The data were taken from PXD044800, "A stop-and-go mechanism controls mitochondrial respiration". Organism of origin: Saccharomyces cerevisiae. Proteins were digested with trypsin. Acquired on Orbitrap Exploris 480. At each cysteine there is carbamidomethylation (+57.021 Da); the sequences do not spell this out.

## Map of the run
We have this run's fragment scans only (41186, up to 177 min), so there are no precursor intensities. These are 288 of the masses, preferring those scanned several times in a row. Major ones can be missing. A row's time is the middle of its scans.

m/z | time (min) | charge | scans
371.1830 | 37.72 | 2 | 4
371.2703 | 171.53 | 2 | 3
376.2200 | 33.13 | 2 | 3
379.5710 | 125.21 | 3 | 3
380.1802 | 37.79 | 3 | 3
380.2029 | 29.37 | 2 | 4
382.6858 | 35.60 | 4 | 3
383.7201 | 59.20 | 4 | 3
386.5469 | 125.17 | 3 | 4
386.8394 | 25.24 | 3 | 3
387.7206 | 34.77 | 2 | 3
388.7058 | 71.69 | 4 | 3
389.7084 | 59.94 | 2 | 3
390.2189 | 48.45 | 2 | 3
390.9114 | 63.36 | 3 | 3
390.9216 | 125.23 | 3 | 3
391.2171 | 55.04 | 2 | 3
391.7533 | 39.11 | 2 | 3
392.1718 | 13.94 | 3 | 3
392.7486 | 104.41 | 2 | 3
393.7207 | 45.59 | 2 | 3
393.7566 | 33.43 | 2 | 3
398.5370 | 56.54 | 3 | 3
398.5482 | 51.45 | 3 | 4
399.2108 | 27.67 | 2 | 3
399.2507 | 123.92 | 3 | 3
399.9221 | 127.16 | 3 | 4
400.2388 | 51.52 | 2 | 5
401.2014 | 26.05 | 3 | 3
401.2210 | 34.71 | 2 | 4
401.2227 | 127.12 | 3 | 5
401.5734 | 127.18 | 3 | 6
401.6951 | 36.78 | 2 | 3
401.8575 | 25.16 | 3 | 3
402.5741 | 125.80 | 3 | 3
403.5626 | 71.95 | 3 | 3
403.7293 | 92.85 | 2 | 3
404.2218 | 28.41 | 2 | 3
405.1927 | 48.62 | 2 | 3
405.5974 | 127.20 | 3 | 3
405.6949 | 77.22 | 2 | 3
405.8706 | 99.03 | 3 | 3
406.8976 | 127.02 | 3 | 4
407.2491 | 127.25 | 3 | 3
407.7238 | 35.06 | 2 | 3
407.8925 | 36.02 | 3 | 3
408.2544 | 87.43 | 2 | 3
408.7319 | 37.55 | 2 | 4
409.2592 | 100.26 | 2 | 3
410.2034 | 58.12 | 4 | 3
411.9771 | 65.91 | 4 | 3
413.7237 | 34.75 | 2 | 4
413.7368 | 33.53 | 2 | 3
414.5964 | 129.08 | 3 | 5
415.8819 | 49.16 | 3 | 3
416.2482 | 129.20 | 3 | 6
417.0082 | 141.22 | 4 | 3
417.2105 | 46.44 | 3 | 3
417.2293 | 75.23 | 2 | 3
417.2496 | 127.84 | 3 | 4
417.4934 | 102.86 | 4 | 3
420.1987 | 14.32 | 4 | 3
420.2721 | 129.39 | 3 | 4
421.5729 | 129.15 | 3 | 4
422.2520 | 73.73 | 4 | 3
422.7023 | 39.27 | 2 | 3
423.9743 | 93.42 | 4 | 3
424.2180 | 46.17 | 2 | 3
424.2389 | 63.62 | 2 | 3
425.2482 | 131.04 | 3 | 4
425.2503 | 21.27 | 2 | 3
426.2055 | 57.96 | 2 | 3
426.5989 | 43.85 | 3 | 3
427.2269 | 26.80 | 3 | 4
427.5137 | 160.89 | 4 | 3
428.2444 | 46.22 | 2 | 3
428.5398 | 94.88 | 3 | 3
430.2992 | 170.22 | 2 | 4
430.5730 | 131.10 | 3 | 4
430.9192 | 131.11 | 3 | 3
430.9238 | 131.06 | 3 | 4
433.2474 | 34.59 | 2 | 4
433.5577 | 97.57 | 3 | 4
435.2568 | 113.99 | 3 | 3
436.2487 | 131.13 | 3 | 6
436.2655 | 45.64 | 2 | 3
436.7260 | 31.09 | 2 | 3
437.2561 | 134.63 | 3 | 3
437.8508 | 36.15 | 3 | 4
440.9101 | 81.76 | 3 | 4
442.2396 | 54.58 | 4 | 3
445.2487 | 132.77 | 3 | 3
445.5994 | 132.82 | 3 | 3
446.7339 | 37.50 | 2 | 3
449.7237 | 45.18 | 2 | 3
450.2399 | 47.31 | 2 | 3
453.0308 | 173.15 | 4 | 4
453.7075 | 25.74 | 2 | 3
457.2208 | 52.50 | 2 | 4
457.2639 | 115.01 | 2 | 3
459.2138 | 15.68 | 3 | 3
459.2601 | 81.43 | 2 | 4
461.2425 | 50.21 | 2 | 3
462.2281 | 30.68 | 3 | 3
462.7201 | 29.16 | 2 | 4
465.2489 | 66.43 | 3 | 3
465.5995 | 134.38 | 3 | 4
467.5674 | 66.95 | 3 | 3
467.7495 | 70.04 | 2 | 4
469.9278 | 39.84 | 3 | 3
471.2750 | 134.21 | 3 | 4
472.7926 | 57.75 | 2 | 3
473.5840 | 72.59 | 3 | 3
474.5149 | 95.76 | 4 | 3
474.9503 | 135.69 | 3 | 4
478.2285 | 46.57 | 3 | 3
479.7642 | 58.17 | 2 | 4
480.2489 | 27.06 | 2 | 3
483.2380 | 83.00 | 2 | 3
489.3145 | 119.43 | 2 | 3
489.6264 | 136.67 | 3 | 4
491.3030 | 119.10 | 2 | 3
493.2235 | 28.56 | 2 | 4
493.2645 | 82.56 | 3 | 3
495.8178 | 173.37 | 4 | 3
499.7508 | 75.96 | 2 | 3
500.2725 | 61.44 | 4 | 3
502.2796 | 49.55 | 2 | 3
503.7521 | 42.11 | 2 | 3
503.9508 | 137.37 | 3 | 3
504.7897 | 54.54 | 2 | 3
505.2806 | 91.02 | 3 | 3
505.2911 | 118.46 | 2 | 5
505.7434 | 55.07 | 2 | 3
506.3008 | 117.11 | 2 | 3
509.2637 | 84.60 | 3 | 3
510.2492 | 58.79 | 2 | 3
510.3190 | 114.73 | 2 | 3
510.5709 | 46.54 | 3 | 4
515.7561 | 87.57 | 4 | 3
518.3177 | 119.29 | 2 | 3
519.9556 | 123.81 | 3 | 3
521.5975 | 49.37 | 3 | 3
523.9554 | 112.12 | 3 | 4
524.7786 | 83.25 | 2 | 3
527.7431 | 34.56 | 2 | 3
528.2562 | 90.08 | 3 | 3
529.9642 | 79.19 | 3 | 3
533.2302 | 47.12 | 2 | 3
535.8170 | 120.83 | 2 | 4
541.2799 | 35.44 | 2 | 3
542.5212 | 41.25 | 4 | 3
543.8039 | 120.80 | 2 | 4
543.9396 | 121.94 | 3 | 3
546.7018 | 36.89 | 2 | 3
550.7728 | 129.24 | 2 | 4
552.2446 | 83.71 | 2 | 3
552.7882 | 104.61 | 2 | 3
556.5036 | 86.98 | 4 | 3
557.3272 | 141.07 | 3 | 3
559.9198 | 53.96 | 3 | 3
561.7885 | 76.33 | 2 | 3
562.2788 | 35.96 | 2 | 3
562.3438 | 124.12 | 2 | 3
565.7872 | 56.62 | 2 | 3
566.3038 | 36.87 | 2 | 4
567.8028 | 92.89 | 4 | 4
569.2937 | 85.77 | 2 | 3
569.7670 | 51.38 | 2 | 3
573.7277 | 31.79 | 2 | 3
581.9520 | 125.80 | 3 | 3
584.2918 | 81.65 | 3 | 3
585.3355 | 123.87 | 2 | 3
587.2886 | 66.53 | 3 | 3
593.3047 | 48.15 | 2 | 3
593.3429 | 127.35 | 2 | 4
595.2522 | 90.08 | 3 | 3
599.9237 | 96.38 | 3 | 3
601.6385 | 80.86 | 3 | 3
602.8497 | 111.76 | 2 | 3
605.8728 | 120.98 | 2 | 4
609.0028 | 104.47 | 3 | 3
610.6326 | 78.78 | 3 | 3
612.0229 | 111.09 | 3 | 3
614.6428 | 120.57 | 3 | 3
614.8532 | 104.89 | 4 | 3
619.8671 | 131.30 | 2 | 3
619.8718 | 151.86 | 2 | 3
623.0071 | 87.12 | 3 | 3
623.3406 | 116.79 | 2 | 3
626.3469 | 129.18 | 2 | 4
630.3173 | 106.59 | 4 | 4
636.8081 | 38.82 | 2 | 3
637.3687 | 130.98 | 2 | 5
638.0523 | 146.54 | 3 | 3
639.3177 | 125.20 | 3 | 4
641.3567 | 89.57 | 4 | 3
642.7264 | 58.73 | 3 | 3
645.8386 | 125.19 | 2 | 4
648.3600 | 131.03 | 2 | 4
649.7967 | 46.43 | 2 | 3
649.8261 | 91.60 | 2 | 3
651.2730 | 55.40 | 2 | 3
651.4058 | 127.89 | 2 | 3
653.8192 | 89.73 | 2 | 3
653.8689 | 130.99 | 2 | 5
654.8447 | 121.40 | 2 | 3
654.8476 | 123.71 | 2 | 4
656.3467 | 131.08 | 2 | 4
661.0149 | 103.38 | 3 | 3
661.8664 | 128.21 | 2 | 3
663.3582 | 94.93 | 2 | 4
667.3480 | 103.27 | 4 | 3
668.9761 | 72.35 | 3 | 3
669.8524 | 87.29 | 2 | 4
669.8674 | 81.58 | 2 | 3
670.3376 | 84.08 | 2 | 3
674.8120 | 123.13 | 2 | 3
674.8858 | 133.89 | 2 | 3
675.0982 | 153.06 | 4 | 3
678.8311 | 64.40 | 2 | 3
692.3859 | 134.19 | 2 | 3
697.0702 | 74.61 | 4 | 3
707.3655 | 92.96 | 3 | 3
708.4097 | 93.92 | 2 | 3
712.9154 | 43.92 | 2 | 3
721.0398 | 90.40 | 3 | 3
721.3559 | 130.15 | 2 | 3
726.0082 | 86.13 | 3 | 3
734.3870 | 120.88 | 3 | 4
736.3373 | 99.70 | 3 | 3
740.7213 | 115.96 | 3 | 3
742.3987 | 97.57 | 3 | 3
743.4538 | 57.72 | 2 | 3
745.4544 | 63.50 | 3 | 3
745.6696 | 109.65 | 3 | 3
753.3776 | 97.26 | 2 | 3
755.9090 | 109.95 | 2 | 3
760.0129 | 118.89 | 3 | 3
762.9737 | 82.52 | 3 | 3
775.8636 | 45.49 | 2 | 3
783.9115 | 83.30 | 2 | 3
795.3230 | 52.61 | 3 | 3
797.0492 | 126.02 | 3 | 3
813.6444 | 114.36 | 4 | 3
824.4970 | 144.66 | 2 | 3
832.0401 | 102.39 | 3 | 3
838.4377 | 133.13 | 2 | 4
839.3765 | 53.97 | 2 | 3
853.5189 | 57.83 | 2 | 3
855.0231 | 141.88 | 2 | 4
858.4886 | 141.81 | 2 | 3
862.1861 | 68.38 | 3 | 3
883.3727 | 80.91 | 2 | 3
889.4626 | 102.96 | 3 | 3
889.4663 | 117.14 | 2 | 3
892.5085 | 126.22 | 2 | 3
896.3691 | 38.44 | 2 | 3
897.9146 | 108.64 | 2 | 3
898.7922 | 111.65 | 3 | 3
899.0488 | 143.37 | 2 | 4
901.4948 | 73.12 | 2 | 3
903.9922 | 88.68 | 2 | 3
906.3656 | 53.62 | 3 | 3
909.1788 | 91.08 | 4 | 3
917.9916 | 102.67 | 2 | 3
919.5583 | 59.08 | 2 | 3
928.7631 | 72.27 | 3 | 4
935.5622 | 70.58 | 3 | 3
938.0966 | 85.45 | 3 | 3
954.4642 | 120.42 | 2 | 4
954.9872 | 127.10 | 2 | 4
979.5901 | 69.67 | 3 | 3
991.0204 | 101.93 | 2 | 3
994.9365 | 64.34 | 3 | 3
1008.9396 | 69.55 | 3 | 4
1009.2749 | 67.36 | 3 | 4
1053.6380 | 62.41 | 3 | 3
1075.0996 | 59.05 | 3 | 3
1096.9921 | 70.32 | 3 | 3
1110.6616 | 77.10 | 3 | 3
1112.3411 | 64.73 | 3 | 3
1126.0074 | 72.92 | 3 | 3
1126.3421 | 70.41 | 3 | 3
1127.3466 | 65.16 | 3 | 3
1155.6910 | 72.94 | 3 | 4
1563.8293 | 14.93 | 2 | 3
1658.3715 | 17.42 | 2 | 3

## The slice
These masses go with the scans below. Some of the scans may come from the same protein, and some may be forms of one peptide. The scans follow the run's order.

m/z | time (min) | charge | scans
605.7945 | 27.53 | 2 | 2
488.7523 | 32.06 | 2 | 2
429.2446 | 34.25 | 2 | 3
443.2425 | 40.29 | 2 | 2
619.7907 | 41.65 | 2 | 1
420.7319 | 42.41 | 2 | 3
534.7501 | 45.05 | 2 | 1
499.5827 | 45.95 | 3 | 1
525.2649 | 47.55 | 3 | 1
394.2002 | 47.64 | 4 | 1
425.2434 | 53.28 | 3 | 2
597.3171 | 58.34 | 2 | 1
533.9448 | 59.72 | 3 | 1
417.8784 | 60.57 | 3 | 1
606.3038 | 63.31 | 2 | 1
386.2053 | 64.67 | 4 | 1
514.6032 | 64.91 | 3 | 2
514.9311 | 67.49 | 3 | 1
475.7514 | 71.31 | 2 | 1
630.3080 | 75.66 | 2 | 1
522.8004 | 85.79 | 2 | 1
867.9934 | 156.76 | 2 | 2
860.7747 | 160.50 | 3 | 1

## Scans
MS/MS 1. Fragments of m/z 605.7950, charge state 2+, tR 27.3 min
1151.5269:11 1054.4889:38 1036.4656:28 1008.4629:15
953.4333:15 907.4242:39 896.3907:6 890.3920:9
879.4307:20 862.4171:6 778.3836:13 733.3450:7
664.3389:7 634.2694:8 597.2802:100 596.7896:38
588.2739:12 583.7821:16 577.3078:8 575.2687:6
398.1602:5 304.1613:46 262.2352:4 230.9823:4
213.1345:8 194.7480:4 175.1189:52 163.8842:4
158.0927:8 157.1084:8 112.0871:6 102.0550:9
Peak labels: Imm-E (102.0550), Imm-R-NH3 (112.0871), y1-H2O+ (157.1084), y1-NH3+ (158.0927), y1+ (175.1189), y2+ (304.1613), b5+ (577.3078), p-H2O++ (596.7896), p-NH3++ (597.2802), b6+ (664.3389), y6+ (733.3450), b7+ (778.3836), a8+ (879.4307), b8-NH3+ (890.3920), b8+ (907.4242), y8+ (953.4333), b9+ (1036.4656), y9+ (1054.4889)
Proposed peptides: {"RTGYVSNEER": "confident"}
Source protein: Respiratory supercomplex factor 2, mitochondrial (RCF2, P53721)

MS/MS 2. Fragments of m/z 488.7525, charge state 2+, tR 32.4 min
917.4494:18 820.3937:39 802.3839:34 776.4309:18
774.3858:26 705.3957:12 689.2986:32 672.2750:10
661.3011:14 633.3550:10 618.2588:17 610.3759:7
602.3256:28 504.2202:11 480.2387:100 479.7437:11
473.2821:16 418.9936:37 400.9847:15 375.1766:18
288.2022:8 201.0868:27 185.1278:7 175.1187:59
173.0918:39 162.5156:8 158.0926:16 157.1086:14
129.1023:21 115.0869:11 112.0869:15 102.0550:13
Peak labels: Imm-E (102.0550), Imm-R-NH3 (112.0869), y1-H2O+ (157.1086), y1-NH3+ (158.0926), y1+ (175.1187), internal AL (185.1278), y2+ (288.2022), b2+ (375.1766), y4+ (473.2821), p-H2O++ (479.7437), p-NH3++ (480.2387), b3+ (504.2202), y5+ (602.3256), b4+ (618.2588), a5+ (661.3011), b5-NH3+ (672.2750), b5+ (689.2986), a6+ (774.3858), b6+ (802.3839), y6+ (820.3937)
Proposed peptides: {"RW(+31.99)ENALR": "fairly confident"}
Source protein: Respiratory supercomplex factor 2, mitochondrial (RCF2, P53721)

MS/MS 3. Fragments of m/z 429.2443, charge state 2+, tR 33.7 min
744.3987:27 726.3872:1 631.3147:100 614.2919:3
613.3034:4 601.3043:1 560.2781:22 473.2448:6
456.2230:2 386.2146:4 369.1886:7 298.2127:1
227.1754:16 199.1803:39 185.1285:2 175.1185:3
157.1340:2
Peak labels: internal LA-CO (157.1340), y1+ (175.1185), internal LA (185.1285), a2+ (199.1803), b2+ (227.1754), b3+ (298.2127), y3-NH3+ (369.1886), y3+ (386.2146), y4-NH3+ (456.2230), y4+ (473.2448), y5+ (560.2781), y6-H2O+ (613.3034), y6-NH3+ (614.2919), y6+ (631.3147), y7-H2O+ (726.3872), y7+ (744.3987)
Proposed peptides: {"ILASSPNR": "confident"}
Source protein: Prohibitin-2 (PHB2, P50085)

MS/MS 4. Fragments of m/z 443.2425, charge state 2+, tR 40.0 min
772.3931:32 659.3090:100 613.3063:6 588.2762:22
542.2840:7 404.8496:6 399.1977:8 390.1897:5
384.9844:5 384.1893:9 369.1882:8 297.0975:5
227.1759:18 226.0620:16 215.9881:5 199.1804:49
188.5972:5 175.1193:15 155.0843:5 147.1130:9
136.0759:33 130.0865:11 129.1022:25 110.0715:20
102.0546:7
Peak labels: y1+ (175.1193), a2+ (199.1804), b2+ (227.1759), y3-NH3+ (369.1882), y5+ (588.2762), y6+ (659.3090), y7+ (772.3931)
Proposed peptides: {"ILAS(+27.99)SPNR": "tentative", "ILASS(+27.99)PNR": "tentative"}
Too few site-determining ions to place the modification firmly.
Source protein: Prohibitin-2 (PHB2, P50085)

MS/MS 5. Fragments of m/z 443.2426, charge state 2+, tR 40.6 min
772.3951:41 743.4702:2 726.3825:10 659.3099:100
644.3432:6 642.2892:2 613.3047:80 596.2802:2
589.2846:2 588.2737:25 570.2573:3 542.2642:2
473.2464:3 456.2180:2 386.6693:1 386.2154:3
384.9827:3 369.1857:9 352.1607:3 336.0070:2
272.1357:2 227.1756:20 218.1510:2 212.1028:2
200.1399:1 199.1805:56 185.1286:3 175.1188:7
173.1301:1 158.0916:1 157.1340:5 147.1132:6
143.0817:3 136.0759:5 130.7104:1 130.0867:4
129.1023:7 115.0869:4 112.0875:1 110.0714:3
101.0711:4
Against scan 3, this peptide measures about 28.00 Da heavier. The peaks in common include that scan's b2+, y1+, y3+ and y4+. Shifted by that mass: that scan's y5+ to 588.2737, y6+ to 659.3099, y7+ to 772.3951.
Peak labels: Imm-R-NH3 (112.0875), internal LA-CO (157.1340), y1-NH3+ (158.0916), y1+ (175.1188), internal LA (185.1286), a2+ (199.1805), internal PN (212.1028), b2+ (227.1756), y2-NH3+ (272.1357), y3-NH3+ (369.1857), y3+ (386.2154), y4-NH3+ (456.2180), y4+ (473.2464), y5-H2O+ (570.2573), y5+ (588.2737), y6-NH3+ (642.2892), y6+ (659.3099), y7+ (772.3951)
Proposed peptides: {"ILAS(+27.99)SPNR": "fairly confident"}
Source protein: Prohibitin-2 (PHB2, P50085)

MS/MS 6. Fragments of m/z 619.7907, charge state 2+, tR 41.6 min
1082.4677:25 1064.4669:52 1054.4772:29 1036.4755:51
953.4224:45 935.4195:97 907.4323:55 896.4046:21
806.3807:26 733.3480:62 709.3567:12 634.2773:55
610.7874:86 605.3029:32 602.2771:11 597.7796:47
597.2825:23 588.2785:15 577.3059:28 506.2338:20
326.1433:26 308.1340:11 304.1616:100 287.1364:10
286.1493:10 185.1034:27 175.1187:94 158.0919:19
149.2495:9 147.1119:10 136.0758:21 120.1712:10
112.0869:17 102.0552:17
Against scan 1, the neutral mass is about 27.99 Da heavier. Recurring here: that scan's y1+, y2+, y6+, y8+ and y9+. Moved by the same mass: that scan's b5+ to 605.3029, b7+ to 806.3807, b8+ to 935.4195, b9+ to 1064.4669.
Peak labels: Imm-E (102.0552), Imm-R-NH3 (112.0869), Imm-Y (136.0758), y1-NH3+ (158.0919), y1+ (175.1187), b1+ (185.1034), b2+ (286.1493), y2-NH3+ (287.1364), y2+ (304.1616), b3-NH3+ (326.1433), b4+ (506.2338), a5+ (577.3059), b5-NH3+ (588.2785), b5+ (605.3029), p-H2O++ (610.7874), y5+ (634.2773), y6+ (733.3480), b7+ (806.3807), y7+ (896.4046), b8+ (935.4195), y8+ (953.4224), y9-H2O+ (1036.4755), y9+ (1054.4772), b9+ (1064.4669)
Proposed peptides: {"(+27.99)-RTGYVSNEER": "fairly confident"}
Source protein: Respiratory supercomplex factor 2, mitochondrial (RCF2, P53721)

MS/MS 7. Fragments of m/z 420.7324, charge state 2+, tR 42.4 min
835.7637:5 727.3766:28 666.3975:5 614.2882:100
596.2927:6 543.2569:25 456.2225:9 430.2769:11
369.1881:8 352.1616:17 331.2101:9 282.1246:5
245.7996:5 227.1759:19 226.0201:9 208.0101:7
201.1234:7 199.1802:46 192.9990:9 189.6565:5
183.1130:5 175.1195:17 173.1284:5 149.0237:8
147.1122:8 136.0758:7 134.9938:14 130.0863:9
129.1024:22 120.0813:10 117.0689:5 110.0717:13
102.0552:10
Relative to scan 3, this peptide measures about 17.02 Da lighter. Shared peaks include that scan's b2+ and y1+. Moved by the same mass: scan 3's y3+ to 369.1881, y4+ to 456.2225, y5+ to 543.2569, y6+ to 614.2882, y7+ to 727.3766.
Peak labels: y1+ (175.1195), a2+ (199.1802), b2+ (227.1759), y3-NH3+ (352.1616), y3+ (369.1881), y4+ (456.2225), y5+ (543.2569), y6+ (614.2882), y7+ (727.3766)
Proposed peptides: {"ILASSPN(-17.03)R": "leaning"}
Source protein: Prohibitin-2 (PHB2, P50085), if the peptide is right

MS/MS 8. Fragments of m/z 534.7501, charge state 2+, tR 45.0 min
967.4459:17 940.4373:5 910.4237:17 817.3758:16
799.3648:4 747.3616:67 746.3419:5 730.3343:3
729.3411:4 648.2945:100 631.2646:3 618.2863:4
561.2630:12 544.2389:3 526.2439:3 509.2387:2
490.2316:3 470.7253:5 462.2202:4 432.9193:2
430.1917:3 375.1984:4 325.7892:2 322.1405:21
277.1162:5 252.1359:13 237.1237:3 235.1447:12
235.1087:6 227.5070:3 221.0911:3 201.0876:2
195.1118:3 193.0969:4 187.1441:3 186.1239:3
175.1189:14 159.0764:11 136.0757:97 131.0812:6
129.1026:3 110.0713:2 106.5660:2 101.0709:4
Peak labels: a2+ (131.0812), Imm-Y (136.0757), b2+ (159.0764), y1+ (175.1189), internal GY-CO (193.0969), internal GY (221.0911), b3+ (322.1405), y3-NH3+ (430.1917), b5-H2O+ (490.2316), y4-NH3+ (544.2389), y4+ (561.2630), y5-NH3+ (631.2646), y5+ (648.2945), y6-NH3+ (730.3343), y6+ (747.3616), y7+ (910.4237), y8+ (967.4459)
Proposed peptides: {"TGYVSNE(+14.02)ER": "tentative", "TGYVSNEE(+14.02)R": "tentative"}
Too few site-determining ions to place the modification firmly.
Source protein: Respiratory supercomplex factor 2, mitochondrial (RCF2, P53721)

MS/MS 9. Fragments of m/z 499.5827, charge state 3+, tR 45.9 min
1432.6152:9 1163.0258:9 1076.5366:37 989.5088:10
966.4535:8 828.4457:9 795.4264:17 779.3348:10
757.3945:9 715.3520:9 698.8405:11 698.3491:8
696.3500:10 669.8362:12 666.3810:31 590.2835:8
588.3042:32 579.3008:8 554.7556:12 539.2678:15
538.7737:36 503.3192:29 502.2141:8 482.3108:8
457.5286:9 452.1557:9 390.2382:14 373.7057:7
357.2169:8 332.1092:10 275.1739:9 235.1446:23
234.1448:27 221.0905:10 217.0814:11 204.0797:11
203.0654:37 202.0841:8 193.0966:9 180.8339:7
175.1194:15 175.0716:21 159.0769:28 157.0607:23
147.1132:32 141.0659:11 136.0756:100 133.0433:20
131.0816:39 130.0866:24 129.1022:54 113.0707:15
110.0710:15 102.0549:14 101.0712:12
Peak labels: Imm-E (102.0549), y1-H2O+ (129.1022), y1-NH3+ (130.0866), a2+ (131.0816), Imm-Y (136.0756), b2-H2O+ (141.0659), y1+ (147.1132), b2+ (159.0769), internal GY-CO (193.0966), internal SN (202.0841), internal GY (221.0905), y2+ (234.1448), y6++ (373.7057), y9++ (538.7737), y10-H2O++ (579.3008), y10++ (588.3042), y11++ (669.8362), y12++ (698.3491), y8+ (989.5088), y9+ (1076.5366)
Proposed peptides: {"TGYVSNEERINSK": "confident"}
Source protein: Respiratory supercomplex factor 2, mitochondrial (RCF2, P53721)

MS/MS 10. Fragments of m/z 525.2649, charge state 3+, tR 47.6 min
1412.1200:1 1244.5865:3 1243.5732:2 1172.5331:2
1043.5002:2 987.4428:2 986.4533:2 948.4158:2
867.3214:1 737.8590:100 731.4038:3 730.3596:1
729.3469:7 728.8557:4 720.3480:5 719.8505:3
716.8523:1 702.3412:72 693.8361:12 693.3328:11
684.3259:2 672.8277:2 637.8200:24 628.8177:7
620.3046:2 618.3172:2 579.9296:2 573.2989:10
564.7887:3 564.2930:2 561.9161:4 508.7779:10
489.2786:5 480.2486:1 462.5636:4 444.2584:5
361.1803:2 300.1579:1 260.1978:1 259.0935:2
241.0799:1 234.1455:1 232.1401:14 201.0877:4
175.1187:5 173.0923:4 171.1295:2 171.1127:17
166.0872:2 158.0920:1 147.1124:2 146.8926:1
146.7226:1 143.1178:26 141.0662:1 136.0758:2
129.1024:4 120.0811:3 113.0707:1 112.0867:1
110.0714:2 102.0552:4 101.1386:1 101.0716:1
Peak labels: Imm-E (102.0552), Imm-R-NH3 (112.0867), a2+ (143.1178), y1-NH3+ (158.0920), b2+ (171.1127), internal AE-CO (173.0923), y1+ (175.1187), internal AE (201.0877), y2+ (232.1401), internal EE-H2O (241.0799), internal EE (259.0935), b3+ (300.1579), y3+ (361.1803), y7++ (444.2584), y4+ (489.2786), y8++ (508.7779), y9-H2O++ (564.2930), y9-NH3++ (564.7887), y9++ (573.2989), y5+ (618.3172), y10-H2O++ (628.8177), y10++ (637.8200), y11-H2O++ (693.3328), y11-H2O++ iso1 (693.8361), y11++ (702.3412), y12-H2O++ (728.8557), y12-NH3++ (729.3469), y6+ (731.4038), y12++ (737.8590)
Proposed peptides: {"VAEEEERLEKEGR": "confident"}
Source protein: Respiratory supercomplex factor 2, mitochondrial (RCF2, P53721)

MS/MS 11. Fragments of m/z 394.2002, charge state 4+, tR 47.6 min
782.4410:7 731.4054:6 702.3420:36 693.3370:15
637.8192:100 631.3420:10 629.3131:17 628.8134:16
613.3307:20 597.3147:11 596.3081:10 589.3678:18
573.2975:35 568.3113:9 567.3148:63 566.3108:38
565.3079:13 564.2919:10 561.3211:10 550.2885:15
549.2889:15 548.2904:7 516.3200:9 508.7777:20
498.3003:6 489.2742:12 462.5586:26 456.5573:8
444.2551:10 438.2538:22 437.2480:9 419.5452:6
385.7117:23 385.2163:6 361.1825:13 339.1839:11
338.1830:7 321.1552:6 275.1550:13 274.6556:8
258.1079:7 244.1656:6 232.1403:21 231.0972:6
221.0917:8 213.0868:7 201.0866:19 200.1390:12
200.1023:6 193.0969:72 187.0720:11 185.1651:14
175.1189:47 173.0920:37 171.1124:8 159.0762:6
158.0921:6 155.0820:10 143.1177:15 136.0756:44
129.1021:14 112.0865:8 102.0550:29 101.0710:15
The same neutral mass as scan 10, at another charge and at about the same time. The peaks in common include that scan's y3+, y4+, y6+, y7++, y8++, y9++, y10++ and y11++.
Peak labels: Imm-E (102.0550), Imm-R-NH3 (112.0865), a2+ (143.1177), y1-NH3+ (158.0921), b2+ (171.1124), y1+ (175.1189), y2+ (232.1403), y3+ (361.1825), y7++ (444.2551), y4+ (489.2742), y8++ (508.7777), y9-H2O++ (564.2919), y9++ (573.2975), y10-H2O++ (628.8134), y10-H2O++ iso1 (629.3131), y10++ (637.8192), y11-H2O++ (693.3370), y11++ (702.3420), y6+ (731.4054)
Proposed peptides: {"VAEEEERLEKEGR": "confident"}
Source protein: Respiratory supercomplex factor 2, mitochondrial (RCF2, P53721)

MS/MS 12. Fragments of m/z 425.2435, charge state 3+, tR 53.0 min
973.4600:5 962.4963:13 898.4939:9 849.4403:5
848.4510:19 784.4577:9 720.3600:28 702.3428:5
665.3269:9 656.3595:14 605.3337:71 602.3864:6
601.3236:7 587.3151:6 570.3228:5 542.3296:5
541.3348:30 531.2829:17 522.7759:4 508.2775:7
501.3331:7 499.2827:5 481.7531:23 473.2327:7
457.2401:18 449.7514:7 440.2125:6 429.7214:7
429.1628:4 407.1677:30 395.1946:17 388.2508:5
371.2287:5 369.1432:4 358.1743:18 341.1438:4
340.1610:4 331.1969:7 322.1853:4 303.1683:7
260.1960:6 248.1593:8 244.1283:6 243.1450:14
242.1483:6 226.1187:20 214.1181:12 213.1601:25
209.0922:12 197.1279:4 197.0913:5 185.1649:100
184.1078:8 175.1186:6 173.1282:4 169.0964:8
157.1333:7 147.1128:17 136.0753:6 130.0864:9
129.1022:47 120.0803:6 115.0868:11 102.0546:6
Peak labels: y1-H2O+ (129.1022), y1-NH3+ (130.0864), y1+ (147.1128), a2+ (185.1649), b2+ (213.1601), internal VN (214.1181), internal NK (243.1450), internal KD (244.1283), y2+ (248.1593), y5++ (303.1683), y3-CH4SO+ (331.1969), internal NKD (358.1743), y3+ (395.1946), y8-CH4SO++ (449.7514), internal VNKD (457.2401), y8-NH3++ (473.2327), y8++ (481.7531), y9-CH4SO++ (499.2827), y4+ (508.2775), y9-NH3++ (522.7759), y9++ (531.2829), y5-CH4SO+ (541.3348), y5-H2O+ (587.3151), y5+ (605.3337), y6-CH4SO+ (656.3595), y6-H2O+ (702.3428), y6+ (720.3600), y7-CH4SO+ (784.4577), y7+ (848.4510), y8-CH4SO+ (898.4939), y8+ (962.4963)
Proposed peptides: {"VIVNKDPIM(+15.99)TK": "confident"}
Source protein: Respiratory supercomplex factor 2, mitochondrial (RCF2, P53721)

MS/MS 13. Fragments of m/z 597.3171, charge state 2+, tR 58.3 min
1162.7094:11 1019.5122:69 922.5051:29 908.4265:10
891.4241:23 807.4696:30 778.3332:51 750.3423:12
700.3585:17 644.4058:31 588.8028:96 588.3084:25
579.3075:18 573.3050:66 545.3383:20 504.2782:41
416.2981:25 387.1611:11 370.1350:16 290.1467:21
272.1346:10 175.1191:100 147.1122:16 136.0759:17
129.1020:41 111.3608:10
Peak labels: Imm-Y (136.0759), y1+ (175.1191), b2+ (272.1346), b3-NH3+ (370.1350), b3+ (387.1611), y3+ (416.2981), y4+ (545.3383), p-H2O++ (588.3084), p-NH3++ (588.8028), y5+ (644.4058), a6+ (750.3423), b6+ (778.3332), y6+ (807.4696), b7+ (891.4241), y7+ (922.5051), b8+ (1019.5122)
Proposed peptides: {"(+27.99)-SRDYVELKR": "leaning", "S(+27.99)RDYVELKR": "doubtful"}
Too few site-determining ions to place the modification firmly.
Source protein: Prohibitin-2 (PHB2, P50085)

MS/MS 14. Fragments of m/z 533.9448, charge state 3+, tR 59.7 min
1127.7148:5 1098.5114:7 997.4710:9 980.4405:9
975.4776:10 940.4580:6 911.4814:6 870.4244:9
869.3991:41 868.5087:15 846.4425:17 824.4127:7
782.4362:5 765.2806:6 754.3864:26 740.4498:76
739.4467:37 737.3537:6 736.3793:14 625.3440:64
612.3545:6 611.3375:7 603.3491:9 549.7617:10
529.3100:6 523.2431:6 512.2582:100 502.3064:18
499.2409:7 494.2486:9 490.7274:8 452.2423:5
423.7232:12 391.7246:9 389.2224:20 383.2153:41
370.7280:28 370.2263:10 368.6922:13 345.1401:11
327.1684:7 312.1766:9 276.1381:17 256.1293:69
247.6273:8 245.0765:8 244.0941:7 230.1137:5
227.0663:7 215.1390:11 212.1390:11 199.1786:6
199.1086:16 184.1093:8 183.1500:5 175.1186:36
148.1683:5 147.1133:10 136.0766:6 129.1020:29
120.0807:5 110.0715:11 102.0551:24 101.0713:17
Peak labels: Imm-Q (101.0713), Imm-E (102.0551), Imm-H (110.0715), y1+ (175.1186), b2-CH4SO+ (212.1390), internal LT (215.1390), internal DE-H2O (227.0663), internal TQ (230.1137), internal QD (244.0941), internal DE (245.0765), y4-H2O++ (247.6273), b2+ (276.1381), y2+ (312.1766), internal TQD (345.1401), y6-H2O++ (368.6922), y3+ (383.2153), b3+ (389.2224), b7++ (423.7232), y8-NH3++ (490.7274), y4-H2O+ (494.2486), y8++ (499.2409), b4+ (502.3064), y4+ (512.2582), y9++ (549.7617), b5+ (603.3491), y5+ (625.3440), y6-H2O+ (736.3793), y6-NH3+ (737.3537), y6+ (754.3864), b7-CH4SO+ (782.4362), b7+ (846.4425), y7+ (869.3991), b8-CH4SO+ (911.4814), b8+ (975.4776), y8-NH3+ (980.4405), y8+ (997.4710), y9+ (1098.5114)
Proposed peptides: {"M(+15.99)KILTQDEIEAHR": "confident"}
Source protein: Respiratory supercomplex factor 2, mitochondrial (RCF2, P53721)

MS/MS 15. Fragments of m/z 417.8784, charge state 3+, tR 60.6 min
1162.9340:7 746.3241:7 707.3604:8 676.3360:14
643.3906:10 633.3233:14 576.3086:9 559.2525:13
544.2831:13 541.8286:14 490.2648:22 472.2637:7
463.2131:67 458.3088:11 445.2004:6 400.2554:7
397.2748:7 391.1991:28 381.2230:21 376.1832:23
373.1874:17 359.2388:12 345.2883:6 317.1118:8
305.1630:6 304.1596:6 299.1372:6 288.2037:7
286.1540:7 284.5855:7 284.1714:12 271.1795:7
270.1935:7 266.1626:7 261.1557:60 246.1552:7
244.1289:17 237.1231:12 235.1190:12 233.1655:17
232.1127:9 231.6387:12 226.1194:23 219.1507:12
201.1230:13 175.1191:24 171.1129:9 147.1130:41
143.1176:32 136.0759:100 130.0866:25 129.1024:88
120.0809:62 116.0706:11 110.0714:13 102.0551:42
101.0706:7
Peak labels: Imm-E (102.0551), Imm-F (120.0809), y1-H2O+ (129.1024), y1-NH3+ (130.0866), internal GL-CO (143.1176), y1+ (147.1130), internal GL (171.1129), internal LS (201.1230), b2-H2O+ (226.1194), y4++ (232.1127), b4-NH3++ (237.1231), b2+ (244.1289), y2+ (261.1557), internal SN(+0.98)N (317.1118), b3-H2O+ (373.1874), y3+ (376.1832), b3+ (391.1991), y4-H2O+ (445.2004), y4+ (463.2131), b4-H2O+ (472.2637), b4+ (490.2648), y5+ (576.3086), y6+ (633.3233), b6+ (676.3360)
Proposed peptides: {"DKFVEGLSN(+0.98)NK": "fairly confident", "DKFVEGLSNN(+0.98)K": "doubtful"}
Too few site-determining ions to place the modification firmly.
Source protein: Respiratory supercomplex factor 2, mitochondrial (RCF2, P53721)

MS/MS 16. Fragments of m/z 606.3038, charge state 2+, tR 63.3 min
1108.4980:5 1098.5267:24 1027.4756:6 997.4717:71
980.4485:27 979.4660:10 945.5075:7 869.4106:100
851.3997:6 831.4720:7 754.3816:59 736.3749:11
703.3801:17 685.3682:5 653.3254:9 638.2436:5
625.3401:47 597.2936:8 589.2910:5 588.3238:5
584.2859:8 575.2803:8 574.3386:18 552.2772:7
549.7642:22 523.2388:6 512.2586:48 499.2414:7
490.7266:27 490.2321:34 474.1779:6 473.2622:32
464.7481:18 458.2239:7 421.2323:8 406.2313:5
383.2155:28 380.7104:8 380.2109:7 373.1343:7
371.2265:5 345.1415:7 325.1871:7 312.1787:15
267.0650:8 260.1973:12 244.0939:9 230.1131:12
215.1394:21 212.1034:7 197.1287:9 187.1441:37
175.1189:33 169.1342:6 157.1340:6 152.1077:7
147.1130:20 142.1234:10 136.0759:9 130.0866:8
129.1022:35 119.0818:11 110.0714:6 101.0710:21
Compared with scan 14, the neutral mass is about 388.22 Da lighter. Recurring here: scan 14's y4+, y5+, y6+, y7+, y8+, y8++, y9+ and y9++. Moved by the same mass: that scan's b7+ to 458.2239 (b4+ here).
Peak labels: Imm-Q (101.0710), Imm-H (110.0714), y1+ (175.1189), a2+ (187.1441), b2-H2O+ (197.1287), internal TQ-H2O (212.1034), b2+ (215.1394), internal TQ (230.1131), internal QD (244.0939), y2+ (312.1787), b3-H2O+ (325.1871), internal TQD (345.1415), internal QDE (373.1343), y3+ (383.2155), b4+ (458.2239), y8-H2O++ (490.2321), y8-NH3++ (490.7266), y8++ (499.2414), y4+ (512.2586), y9++ (549.7642), p-H2O++ (597.2936), y5+ (625.3401), y6-H2O+ (736.3749), y6+ (754.3816), y7-H2O+ (851.3997), y7+ (869.4106), y8-H2O+ (979.4660), y8-NH3+ (980.4485), y8+ (997.4717), y9+ (1098.5267)
Proposed peptides: {"LTQDEIEAHR": "confident"}
Source protein: Respiratory supercomplex factor 2, mitochondrial (RCF2, P53721)

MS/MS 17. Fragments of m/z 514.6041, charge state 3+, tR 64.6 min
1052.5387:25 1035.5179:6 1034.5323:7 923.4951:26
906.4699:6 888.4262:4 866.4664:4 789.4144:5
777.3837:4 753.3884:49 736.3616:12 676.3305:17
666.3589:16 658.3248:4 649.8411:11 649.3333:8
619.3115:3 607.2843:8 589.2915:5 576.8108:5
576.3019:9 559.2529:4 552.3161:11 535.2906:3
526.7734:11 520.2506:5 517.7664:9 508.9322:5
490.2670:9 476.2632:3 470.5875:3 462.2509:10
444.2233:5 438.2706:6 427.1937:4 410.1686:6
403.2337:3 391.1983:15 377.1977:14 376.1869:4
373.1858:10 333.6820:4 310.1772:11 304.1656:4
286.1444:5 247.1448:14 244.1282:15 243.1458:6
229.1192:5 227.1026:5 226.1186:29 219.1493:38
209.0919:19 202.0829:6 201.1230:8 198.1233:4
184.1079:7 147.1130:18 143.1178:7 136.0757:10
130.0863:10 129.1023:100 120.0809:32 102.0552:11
Compared with scan 15, the neutral mass is about 290.18 Da heavier. Recurring here: that scan's b2+, b3+, b4+, b6+ and y1+. Shifted by that mass, divided by the ion's charge: that scan's y3+ to 666.3589 (y5+ here), y4+ to 753.3884 (y6+ here), y4++ to 377.1977 (y6++ here), y5+ to 866.4664 (y7+ here), y6+ to 923.4951 (y8+ here).
Peak labels: Imm-E (102.0552), Imm-F (120.0809), y1-H2O+ (129.1023), y1-NH3+ (130.0863), Imm-Y (136.0757), y1+ (147.1130), internal LS (201.1230), internal SN (202.0829), internal FV-CO (219.1493), b2-H2O+ (226.1186), b2-NH3+ (227.1026), internal VE (229.1192), internal NK (243.1458), b2+ (244.1282), internal FV (247.1448), y2+ (310.1772), y5++ (333.6820), b3-H2O+ (373.1858), internal FVE (376.1869), y6++ (377.1977), b3+ (391.1983), y3+ (438.2706), internal SNNK (444.2233), y8++ (462.2509), y12+++ (476.2632), b4+ (490.2670), p-NH3+++ (508.9322), y9-H2O++ (517.7664), internal NNKY (520.2506), y9++ (526.7734), y4-NH3+ (535.2906), y4+ (552.3161), y10++ (576.3019), b5+ (619.3115), y5-NH3+ (649.3333), y11++ (649.8411), b6-H2O+ (658.3248), y5+ (666.3589), b6+ (676.3305), y6-NH3+ (736.3616), y6+ (753.3884), b7+ (789.4144), y7+ (866.4664), y8-NH3+ (906.4699), y8+ (923.4951), y9-H2O+ (1034.5323), y9-NH3+ (1035.5179), y9+ (1052.5387)
Proposed peptides: {"DKFVEGLSNNKYK": "confident"}
Source protein: Respiratory supercomplex factor 2, mitochondrial (RCF2, P53721)

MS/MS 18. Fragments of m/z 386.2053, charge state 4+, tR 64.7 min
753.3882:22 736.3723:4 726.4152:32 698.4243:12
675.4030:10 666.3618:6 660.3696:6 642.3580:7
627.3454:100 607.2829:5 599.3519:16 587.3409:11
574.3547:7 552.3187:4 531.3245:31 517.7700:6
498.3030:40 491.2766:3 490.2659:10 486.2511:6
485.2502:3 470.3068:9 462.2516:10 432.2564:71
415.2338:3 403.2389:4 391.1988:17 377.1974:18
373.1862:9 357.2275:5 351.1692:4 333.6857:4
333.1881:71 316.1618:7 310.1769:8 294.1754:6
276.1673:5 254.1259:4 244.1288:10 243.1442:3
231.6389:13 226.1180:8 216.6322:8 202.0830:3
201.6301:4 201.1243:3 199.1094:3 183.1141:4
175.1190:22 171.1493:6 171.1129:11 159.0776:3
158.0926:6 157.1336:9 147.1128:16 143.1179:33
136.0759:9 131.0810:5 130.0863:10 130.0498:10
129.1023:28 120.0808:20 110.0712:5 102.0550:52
Same neutral mass as scan 17, in a different charge state and at about the same time. Shared peaks include scan 17's y1+, y2+, y4+, y5+, y5++, y6+, y6++ and y8++.
Peak labels: Imm-E (102.0550), Imm-F (120.0808), y1-H2O+ (129.1023), y1-NH3+ (130.0863), Imm-Y (136.0759), y1+ (147.1128), b2-H2O+ (226.1180), b2+ (244.1288), y2+ (310.1769), y5++ (333.6857), b3-H2O+ (373.1862), y6++ (377.1974), b3+ (391.1988), y8++ (462.2516), b4+ (490.2659), y9-H2O++ (517.7700), y4+ (552.3187), y5+ (666.3618), y6-NH3+ (736.3723), y6+ (753.3882)
Proposed peptides: {"DKFVEGLSNNKYK": "confident"}
Source protein: Respiratory supercomplex factor 2, mitochondrial (RCF2, P53721)

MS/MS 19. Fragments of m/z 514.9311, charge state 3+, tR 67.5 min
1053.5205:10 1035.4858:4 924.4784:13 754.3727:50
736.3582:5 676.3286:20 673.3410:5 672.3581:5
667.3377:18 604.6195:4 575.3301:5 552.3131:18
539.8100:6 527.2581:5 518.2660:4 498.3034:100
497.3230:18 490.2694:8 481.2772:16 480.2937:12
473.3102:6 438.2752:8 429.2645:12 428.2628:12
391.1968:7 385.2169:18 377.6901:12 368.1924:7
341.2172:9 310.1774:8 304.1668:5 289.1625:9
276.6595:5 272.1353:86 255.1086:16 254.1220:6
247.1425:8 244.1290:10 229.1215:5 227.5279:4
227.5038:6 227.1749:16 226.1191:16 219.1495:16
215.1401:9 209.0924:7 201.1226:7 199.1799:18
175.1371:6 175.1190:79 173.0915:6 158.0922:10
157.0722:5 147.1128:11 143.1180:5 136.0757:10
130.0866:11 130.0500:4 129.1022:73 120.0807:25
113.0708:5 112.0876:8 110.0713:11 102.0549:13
Relative to scan 18, this peptide measures about 0.98 Da heavier. Recurring here: that scan's b2+, b3+, b4+, y1+, y2+ and y4+. Shifted by that mass, divided by the ion's charge: that scan's y5+ to 667.3377, y6+ to 754.3727, y6++ to 377.6901.
Peak labels: Imm-E (102.0549), Imm-F (120.0807), y1-H2O+ (129.1022), y1-NH3+ (130.0866), Imm-Y (136.0757), y1+ (147.1128), b2-H2O+ (226.1191), b2+ (244.1290), y4++ (276.6595), y2+ (310.1774), y6++ (377.6901), b3+ (391.1968), y3+ (438.2752), b4+ (490.2694), y9++ (527.2581), y4+ (552.3131), y5+ (667.3377), b6+ (676.3286), y6-H2O+ (736.3582), y6+ (754.3727), y8+ (924.4784), y9+ (1053.5205)
Proposed peptides: {"DKFVEGLSN(+0.98)NKYK": "confident"}
Source protein: Respiratory supercomplex factor 2, mitochondrial (RCF2, P53721)

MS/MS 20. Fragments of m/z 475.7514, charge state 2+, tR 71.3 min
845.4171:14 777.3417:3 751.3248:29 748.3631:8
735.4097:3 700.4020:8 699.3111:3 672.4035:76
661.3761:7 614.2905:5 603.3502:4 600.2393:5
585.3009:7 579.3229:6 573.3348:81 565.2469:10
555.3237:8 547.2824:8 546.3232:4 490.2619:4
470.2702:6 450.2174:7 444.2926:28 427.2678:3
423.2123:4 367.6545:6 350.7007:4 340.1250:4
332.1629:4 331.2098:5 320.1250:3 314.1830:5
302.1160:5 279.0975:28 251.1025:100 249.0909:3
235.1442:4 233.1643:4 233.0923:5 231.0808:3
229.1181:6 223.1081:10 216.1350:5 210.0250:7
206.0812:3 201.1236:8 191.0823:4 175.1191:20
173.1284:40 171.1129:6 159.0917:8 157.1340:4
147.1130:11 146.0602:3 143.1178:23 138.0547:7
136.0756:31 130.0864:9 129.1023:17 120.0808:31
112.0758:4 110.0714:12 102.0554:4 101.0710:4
Peak labels: Imm-E (102.0554), Imm-Y (136.0756), y1+ (175.1191), internal VE-CO (201.1236), internal VE (229.1181), a2+ (251.1025), b2+ (279.0975), y2-NH3+ (314.1830), y2+ (331.2098), y3-NH3+ (427.2678), y3+ (444.2926), y4-H2O+ (555.3237), y4+ (573.3348), y5+ (672.4035)
Proposed peptides: {"DYVELK(+27.99)R": "fairly confident"}
Source protein: Prohibitin-2 (PHB2, P50085)

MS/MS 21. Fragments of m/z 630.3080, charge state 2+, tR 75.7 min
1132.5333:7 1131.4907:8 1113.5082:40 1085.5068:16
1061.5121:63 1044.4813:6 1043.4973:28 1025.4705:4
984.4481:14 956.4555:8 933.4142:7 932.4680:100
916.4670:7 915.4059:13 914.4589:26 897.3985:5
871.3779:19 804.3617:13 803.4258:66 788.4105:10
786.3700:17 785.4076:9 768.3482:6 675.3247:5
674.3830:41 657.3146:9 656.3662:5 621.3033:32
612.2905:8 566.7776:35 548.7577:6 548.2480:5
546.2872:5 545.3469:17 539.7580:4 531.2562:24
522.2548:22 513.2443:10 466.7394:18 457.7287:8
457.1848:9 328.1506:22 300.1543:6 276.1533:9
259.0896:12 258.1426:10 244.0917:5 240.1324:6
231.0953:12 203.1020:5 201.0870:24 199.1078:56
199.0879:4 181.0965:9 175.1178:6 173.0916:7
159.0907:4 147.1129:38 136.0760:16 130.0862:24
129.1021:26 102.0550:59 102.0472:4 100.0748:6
Peak labels: a1+ (100.0748), Imm-E (102.0550), y1-H2O+ (129.1021), y1-NH3+ (130.0862), y1+ (147.1129), internal AE-CO (173.0916), b2-H2O+ (181.0965), b2+ (199.1078), internal AE (201.0870), y2-H2O+ (258.1426), y2+ (276.1533), a3+ (300.1543), b3+ (328.1506), y7-H2O++ (457.7287), y7++ (466.7394), y8-H2O++ (522.2548), y8++ (531.2562), b9-H2O++ (548.2480), y9++ (566.7776), p-H2O++ (621.3033), y5-H2O+ (656.3662), y5+ (674.3830), y6-H2O+ (785.4076), y6+ (803.4258), b7+ (871.3779), y7-H2O+ (914.4589), y7+ (932.4680), y8-H2O+ (1043.4973), y8-NH3+ (1044.4813), y8+ (1061.5121), a9+ (1085.5068), b9+ (1113.5082)
Proposed peptides: {"(+27.99)-VAEEEERLEK": "leaning"}
Source protein: Respiratory supercomplex factor 2, mitochondrial (RCF2, P53721), if the peptide is right

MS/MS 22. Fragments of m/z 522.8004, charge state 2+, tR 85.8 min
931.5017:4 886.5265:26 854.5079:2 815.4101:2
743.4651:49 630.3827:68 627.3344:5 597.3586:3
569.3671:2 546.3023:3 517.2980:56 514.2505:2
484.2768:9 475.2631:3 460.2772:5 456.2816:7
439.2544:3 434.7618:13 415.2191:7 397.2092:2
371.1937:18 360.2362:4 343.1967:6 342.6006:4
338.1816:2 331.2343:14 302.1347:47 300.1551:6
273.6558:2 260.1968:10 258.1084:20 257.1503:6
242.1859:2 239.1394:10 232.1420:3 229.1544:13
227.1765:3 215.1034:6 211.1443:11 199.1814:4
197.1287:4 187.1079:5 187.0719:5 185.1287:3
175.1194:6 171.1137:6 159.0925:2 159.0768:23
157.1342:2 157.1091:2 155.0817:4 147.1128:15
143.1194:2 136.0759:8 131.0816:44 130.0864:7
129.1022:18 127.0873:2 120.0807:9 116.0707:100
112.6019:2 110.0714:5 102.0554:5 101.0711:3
Peak labels: Imm-E (102.0554), y1-H2O+ (129.1022), y1-NH3+ (130.0864), a2+ (131.0816), internal IG-CO (143.1194), y1+ (147.1128), internal AI-CO (157.1342), b2+ (159.0768), internal IG (171.1137), internal AI (185.1287), internal GE (187.0719), internal AE(+14.02)-CO (187.1079), internal LI-CO (199.1814), internal AE(+14.02) (215.1034), internal LI (227.1765), internal E(+14.02)L-CO (229.1544), internal E(+14.02)L-H2O (239.1394), y2-H2O+ (242.1859), internal E(+14.02)L (257.1503), internal GEA (258.1084), y2+ (260.1968), internal IGE (300.1551), b3+ (302.1347), y3+ (331.2343), internal IGEA (371.1937), b4-H2O+ (397.2092), b4+ (415.2191), y8-H2O++ (434.7618), y4+ (460.2772), y5+ (517.2980), y6+ (630.3827), y7+ (743.4651), y8+ (886.5265)
Proposed peptides: {"SAE(+14.02)LIGEAIK": "fairly confident"}
Source protein: Prohibitin-2 (PHB2, P50085)

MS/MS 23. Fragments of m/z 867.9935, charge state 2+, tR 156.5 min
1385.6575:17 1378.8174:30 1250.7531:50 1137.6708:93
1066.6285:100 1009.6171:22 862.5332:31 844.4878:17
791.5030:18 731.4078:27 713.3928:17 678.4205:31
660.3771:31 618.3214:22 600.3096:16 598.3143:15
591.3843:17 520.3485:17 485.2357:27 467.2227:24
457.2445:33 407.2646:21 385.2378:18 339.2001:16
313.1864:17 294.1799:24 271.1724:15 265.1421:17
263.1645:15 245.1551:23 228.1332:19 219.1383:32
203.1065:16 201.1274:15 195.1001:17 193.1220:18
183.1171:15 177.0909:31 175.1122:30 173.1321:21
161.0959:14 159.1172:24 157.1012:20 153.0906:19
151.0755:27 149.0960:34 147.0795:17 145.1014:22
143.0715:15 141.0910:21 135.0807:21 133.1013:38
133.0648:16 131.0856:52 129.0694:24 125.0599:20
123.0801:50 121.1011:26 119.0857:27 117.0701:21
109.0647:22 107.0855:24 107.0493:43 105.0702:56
Peak labels: b3+ (228.1332), y2+ (294.1799), internal GALA (313.1864), y3+ (407.2646), b6-H2O+ (467.2227), b6+ (485.2357), y4+ (520.3485), y5+ (591.3843), b7+ (598.3143), y6+ (678.4205), y7+ (791.5030), y8+ (862.5332), y9+ (1009.6171), y10+ (1066.6285), y11+ (1137.6708), y12+ (1250.7531), y14+ (1378.8174)
Proposed peptides: {"GGIEGALAGFAISAIIFK": "confident"}
Source protein: Respiratory supercomplex factor 2, mitochondrial (RCF2, P53721)

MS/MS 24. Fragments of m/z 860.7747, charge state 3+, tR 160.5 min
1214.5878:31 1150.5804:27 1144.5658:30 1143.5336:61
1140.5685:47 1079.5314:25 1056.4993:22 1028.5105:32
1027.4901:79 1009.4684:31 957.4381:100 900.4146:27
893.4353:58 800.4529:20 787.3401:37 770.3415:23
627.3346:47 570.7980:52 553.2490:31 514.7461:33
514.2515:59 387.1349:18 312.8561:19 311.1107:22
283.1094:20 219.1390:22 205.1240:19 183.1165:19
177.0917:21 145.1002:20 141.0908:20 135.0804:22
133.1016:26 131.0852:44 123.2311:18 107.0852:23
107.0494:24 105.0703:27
Peak labels: a2+ (283.1094), b2+ (311.1107), b6+ (770.3415), y6+ (787.3401), y8-CH4SO+ (893.4353), y7+ (900.4146), y8+ (957.4381), b9-H2O+ (1009.4684), b9+ (1027.4901), y9+ (1056.4993), y10-CH4SO+ (1079.5314), b10+ (1140.5685), y10+ (1143.5336), y11-CH4SO+ (1150.5804), y11+ (1214.5878)
Proposed peptides: {"M(+15.99)YAQFITVGLLLASVGLSM(+15.99)YENK": "fairly confident"}
Source protein: Respiratory supercomplex factor 2, mitochondrial (RCF2, P53721)

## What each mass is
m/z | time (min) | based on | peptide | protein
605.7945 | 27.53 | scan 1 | RTGYVSNEER | RCF2
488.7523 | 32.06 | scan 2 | RW(+31.99)ENALR | RCF2
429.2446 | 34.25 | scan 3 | ILASSPNR | PHB2
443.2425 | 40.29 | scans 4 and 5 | ILAS(+27.99)SPNR | PHB2
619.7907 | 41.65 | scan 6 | (+27.99)-RTGYVSNEER | RCF2
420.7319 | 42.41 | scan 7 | ILASSPN(-17.03)R (uncertain) | PHB2, if the peptide is right
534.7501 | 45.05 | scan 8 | TGYVSNE(+14.02)ER (site uncertain) | RCF2
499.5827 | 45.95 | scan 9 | TGYVSNEERINSK | RCF2
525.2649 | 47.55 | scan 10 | VAEEEERLEKEGR | RCF2
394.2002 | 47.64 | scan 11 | VAEEEERLEKEGR | RCF2
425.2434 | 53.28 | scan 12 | VIVNKDPIM(+15.99)TK | RCF2
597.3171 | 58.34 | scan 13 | (+27.99)-SRDYVELKR (site uncertain) | PHB2
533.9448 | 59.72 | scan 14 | M(+15.99)KILTQDEIEAHR | RCF2
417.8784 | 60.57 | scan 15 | DKFVEGLSN(+0.98)NK (site uncertain) | RCF2
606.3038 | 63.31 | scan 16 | LTQDEIEAHR | RCF2
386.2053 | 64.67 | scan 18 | DKFVEGLSNNKYK | RCF2
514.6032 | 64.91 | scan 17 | DKFVEGLSNNKYK | RCF2
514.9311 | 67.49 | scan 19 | DKFVEGLSN(+0.98)NKYK | RCF2
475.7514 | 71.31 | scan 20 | DYVELK(+27.99)R | PHB2
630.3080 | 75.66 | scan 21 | (+27.99)-VAEEEERLEK (uncertain) | RCF2, if the peptide is right
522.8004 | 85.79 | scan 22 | SAE(+14.02)LIGEAIK | PHB2
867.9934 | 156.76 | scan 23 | GGIEGALAGFAISAIIFK | RCF2
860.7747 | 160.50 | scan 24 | M(+15.99)YAQFITVGLLLASVGLSM(+15.99)YENK | RCF2

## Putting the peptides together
- Scans 1, 2, 6, 8, 9, 10, 11, 12, 14, 15, 16, 17, 18, 19, 23 and 24: 12 peptides of Respiratory supercomplex factor 2, mitochondrial (RCF2, P53721). These scans cover residues 1-13, 19-36, 106-118, 133-143, 152-174 and 187-220 of its 224 residues. Scan 21 may belong here too.
- Scans 3, 4, 5, 13, 20 and 22: 4 peptides of Prohibitin-2 (PHB2, P50085). These scans cover residues 251-260, 262-270 and 280-287 of its 310 residues. Scan 7 may belong here too.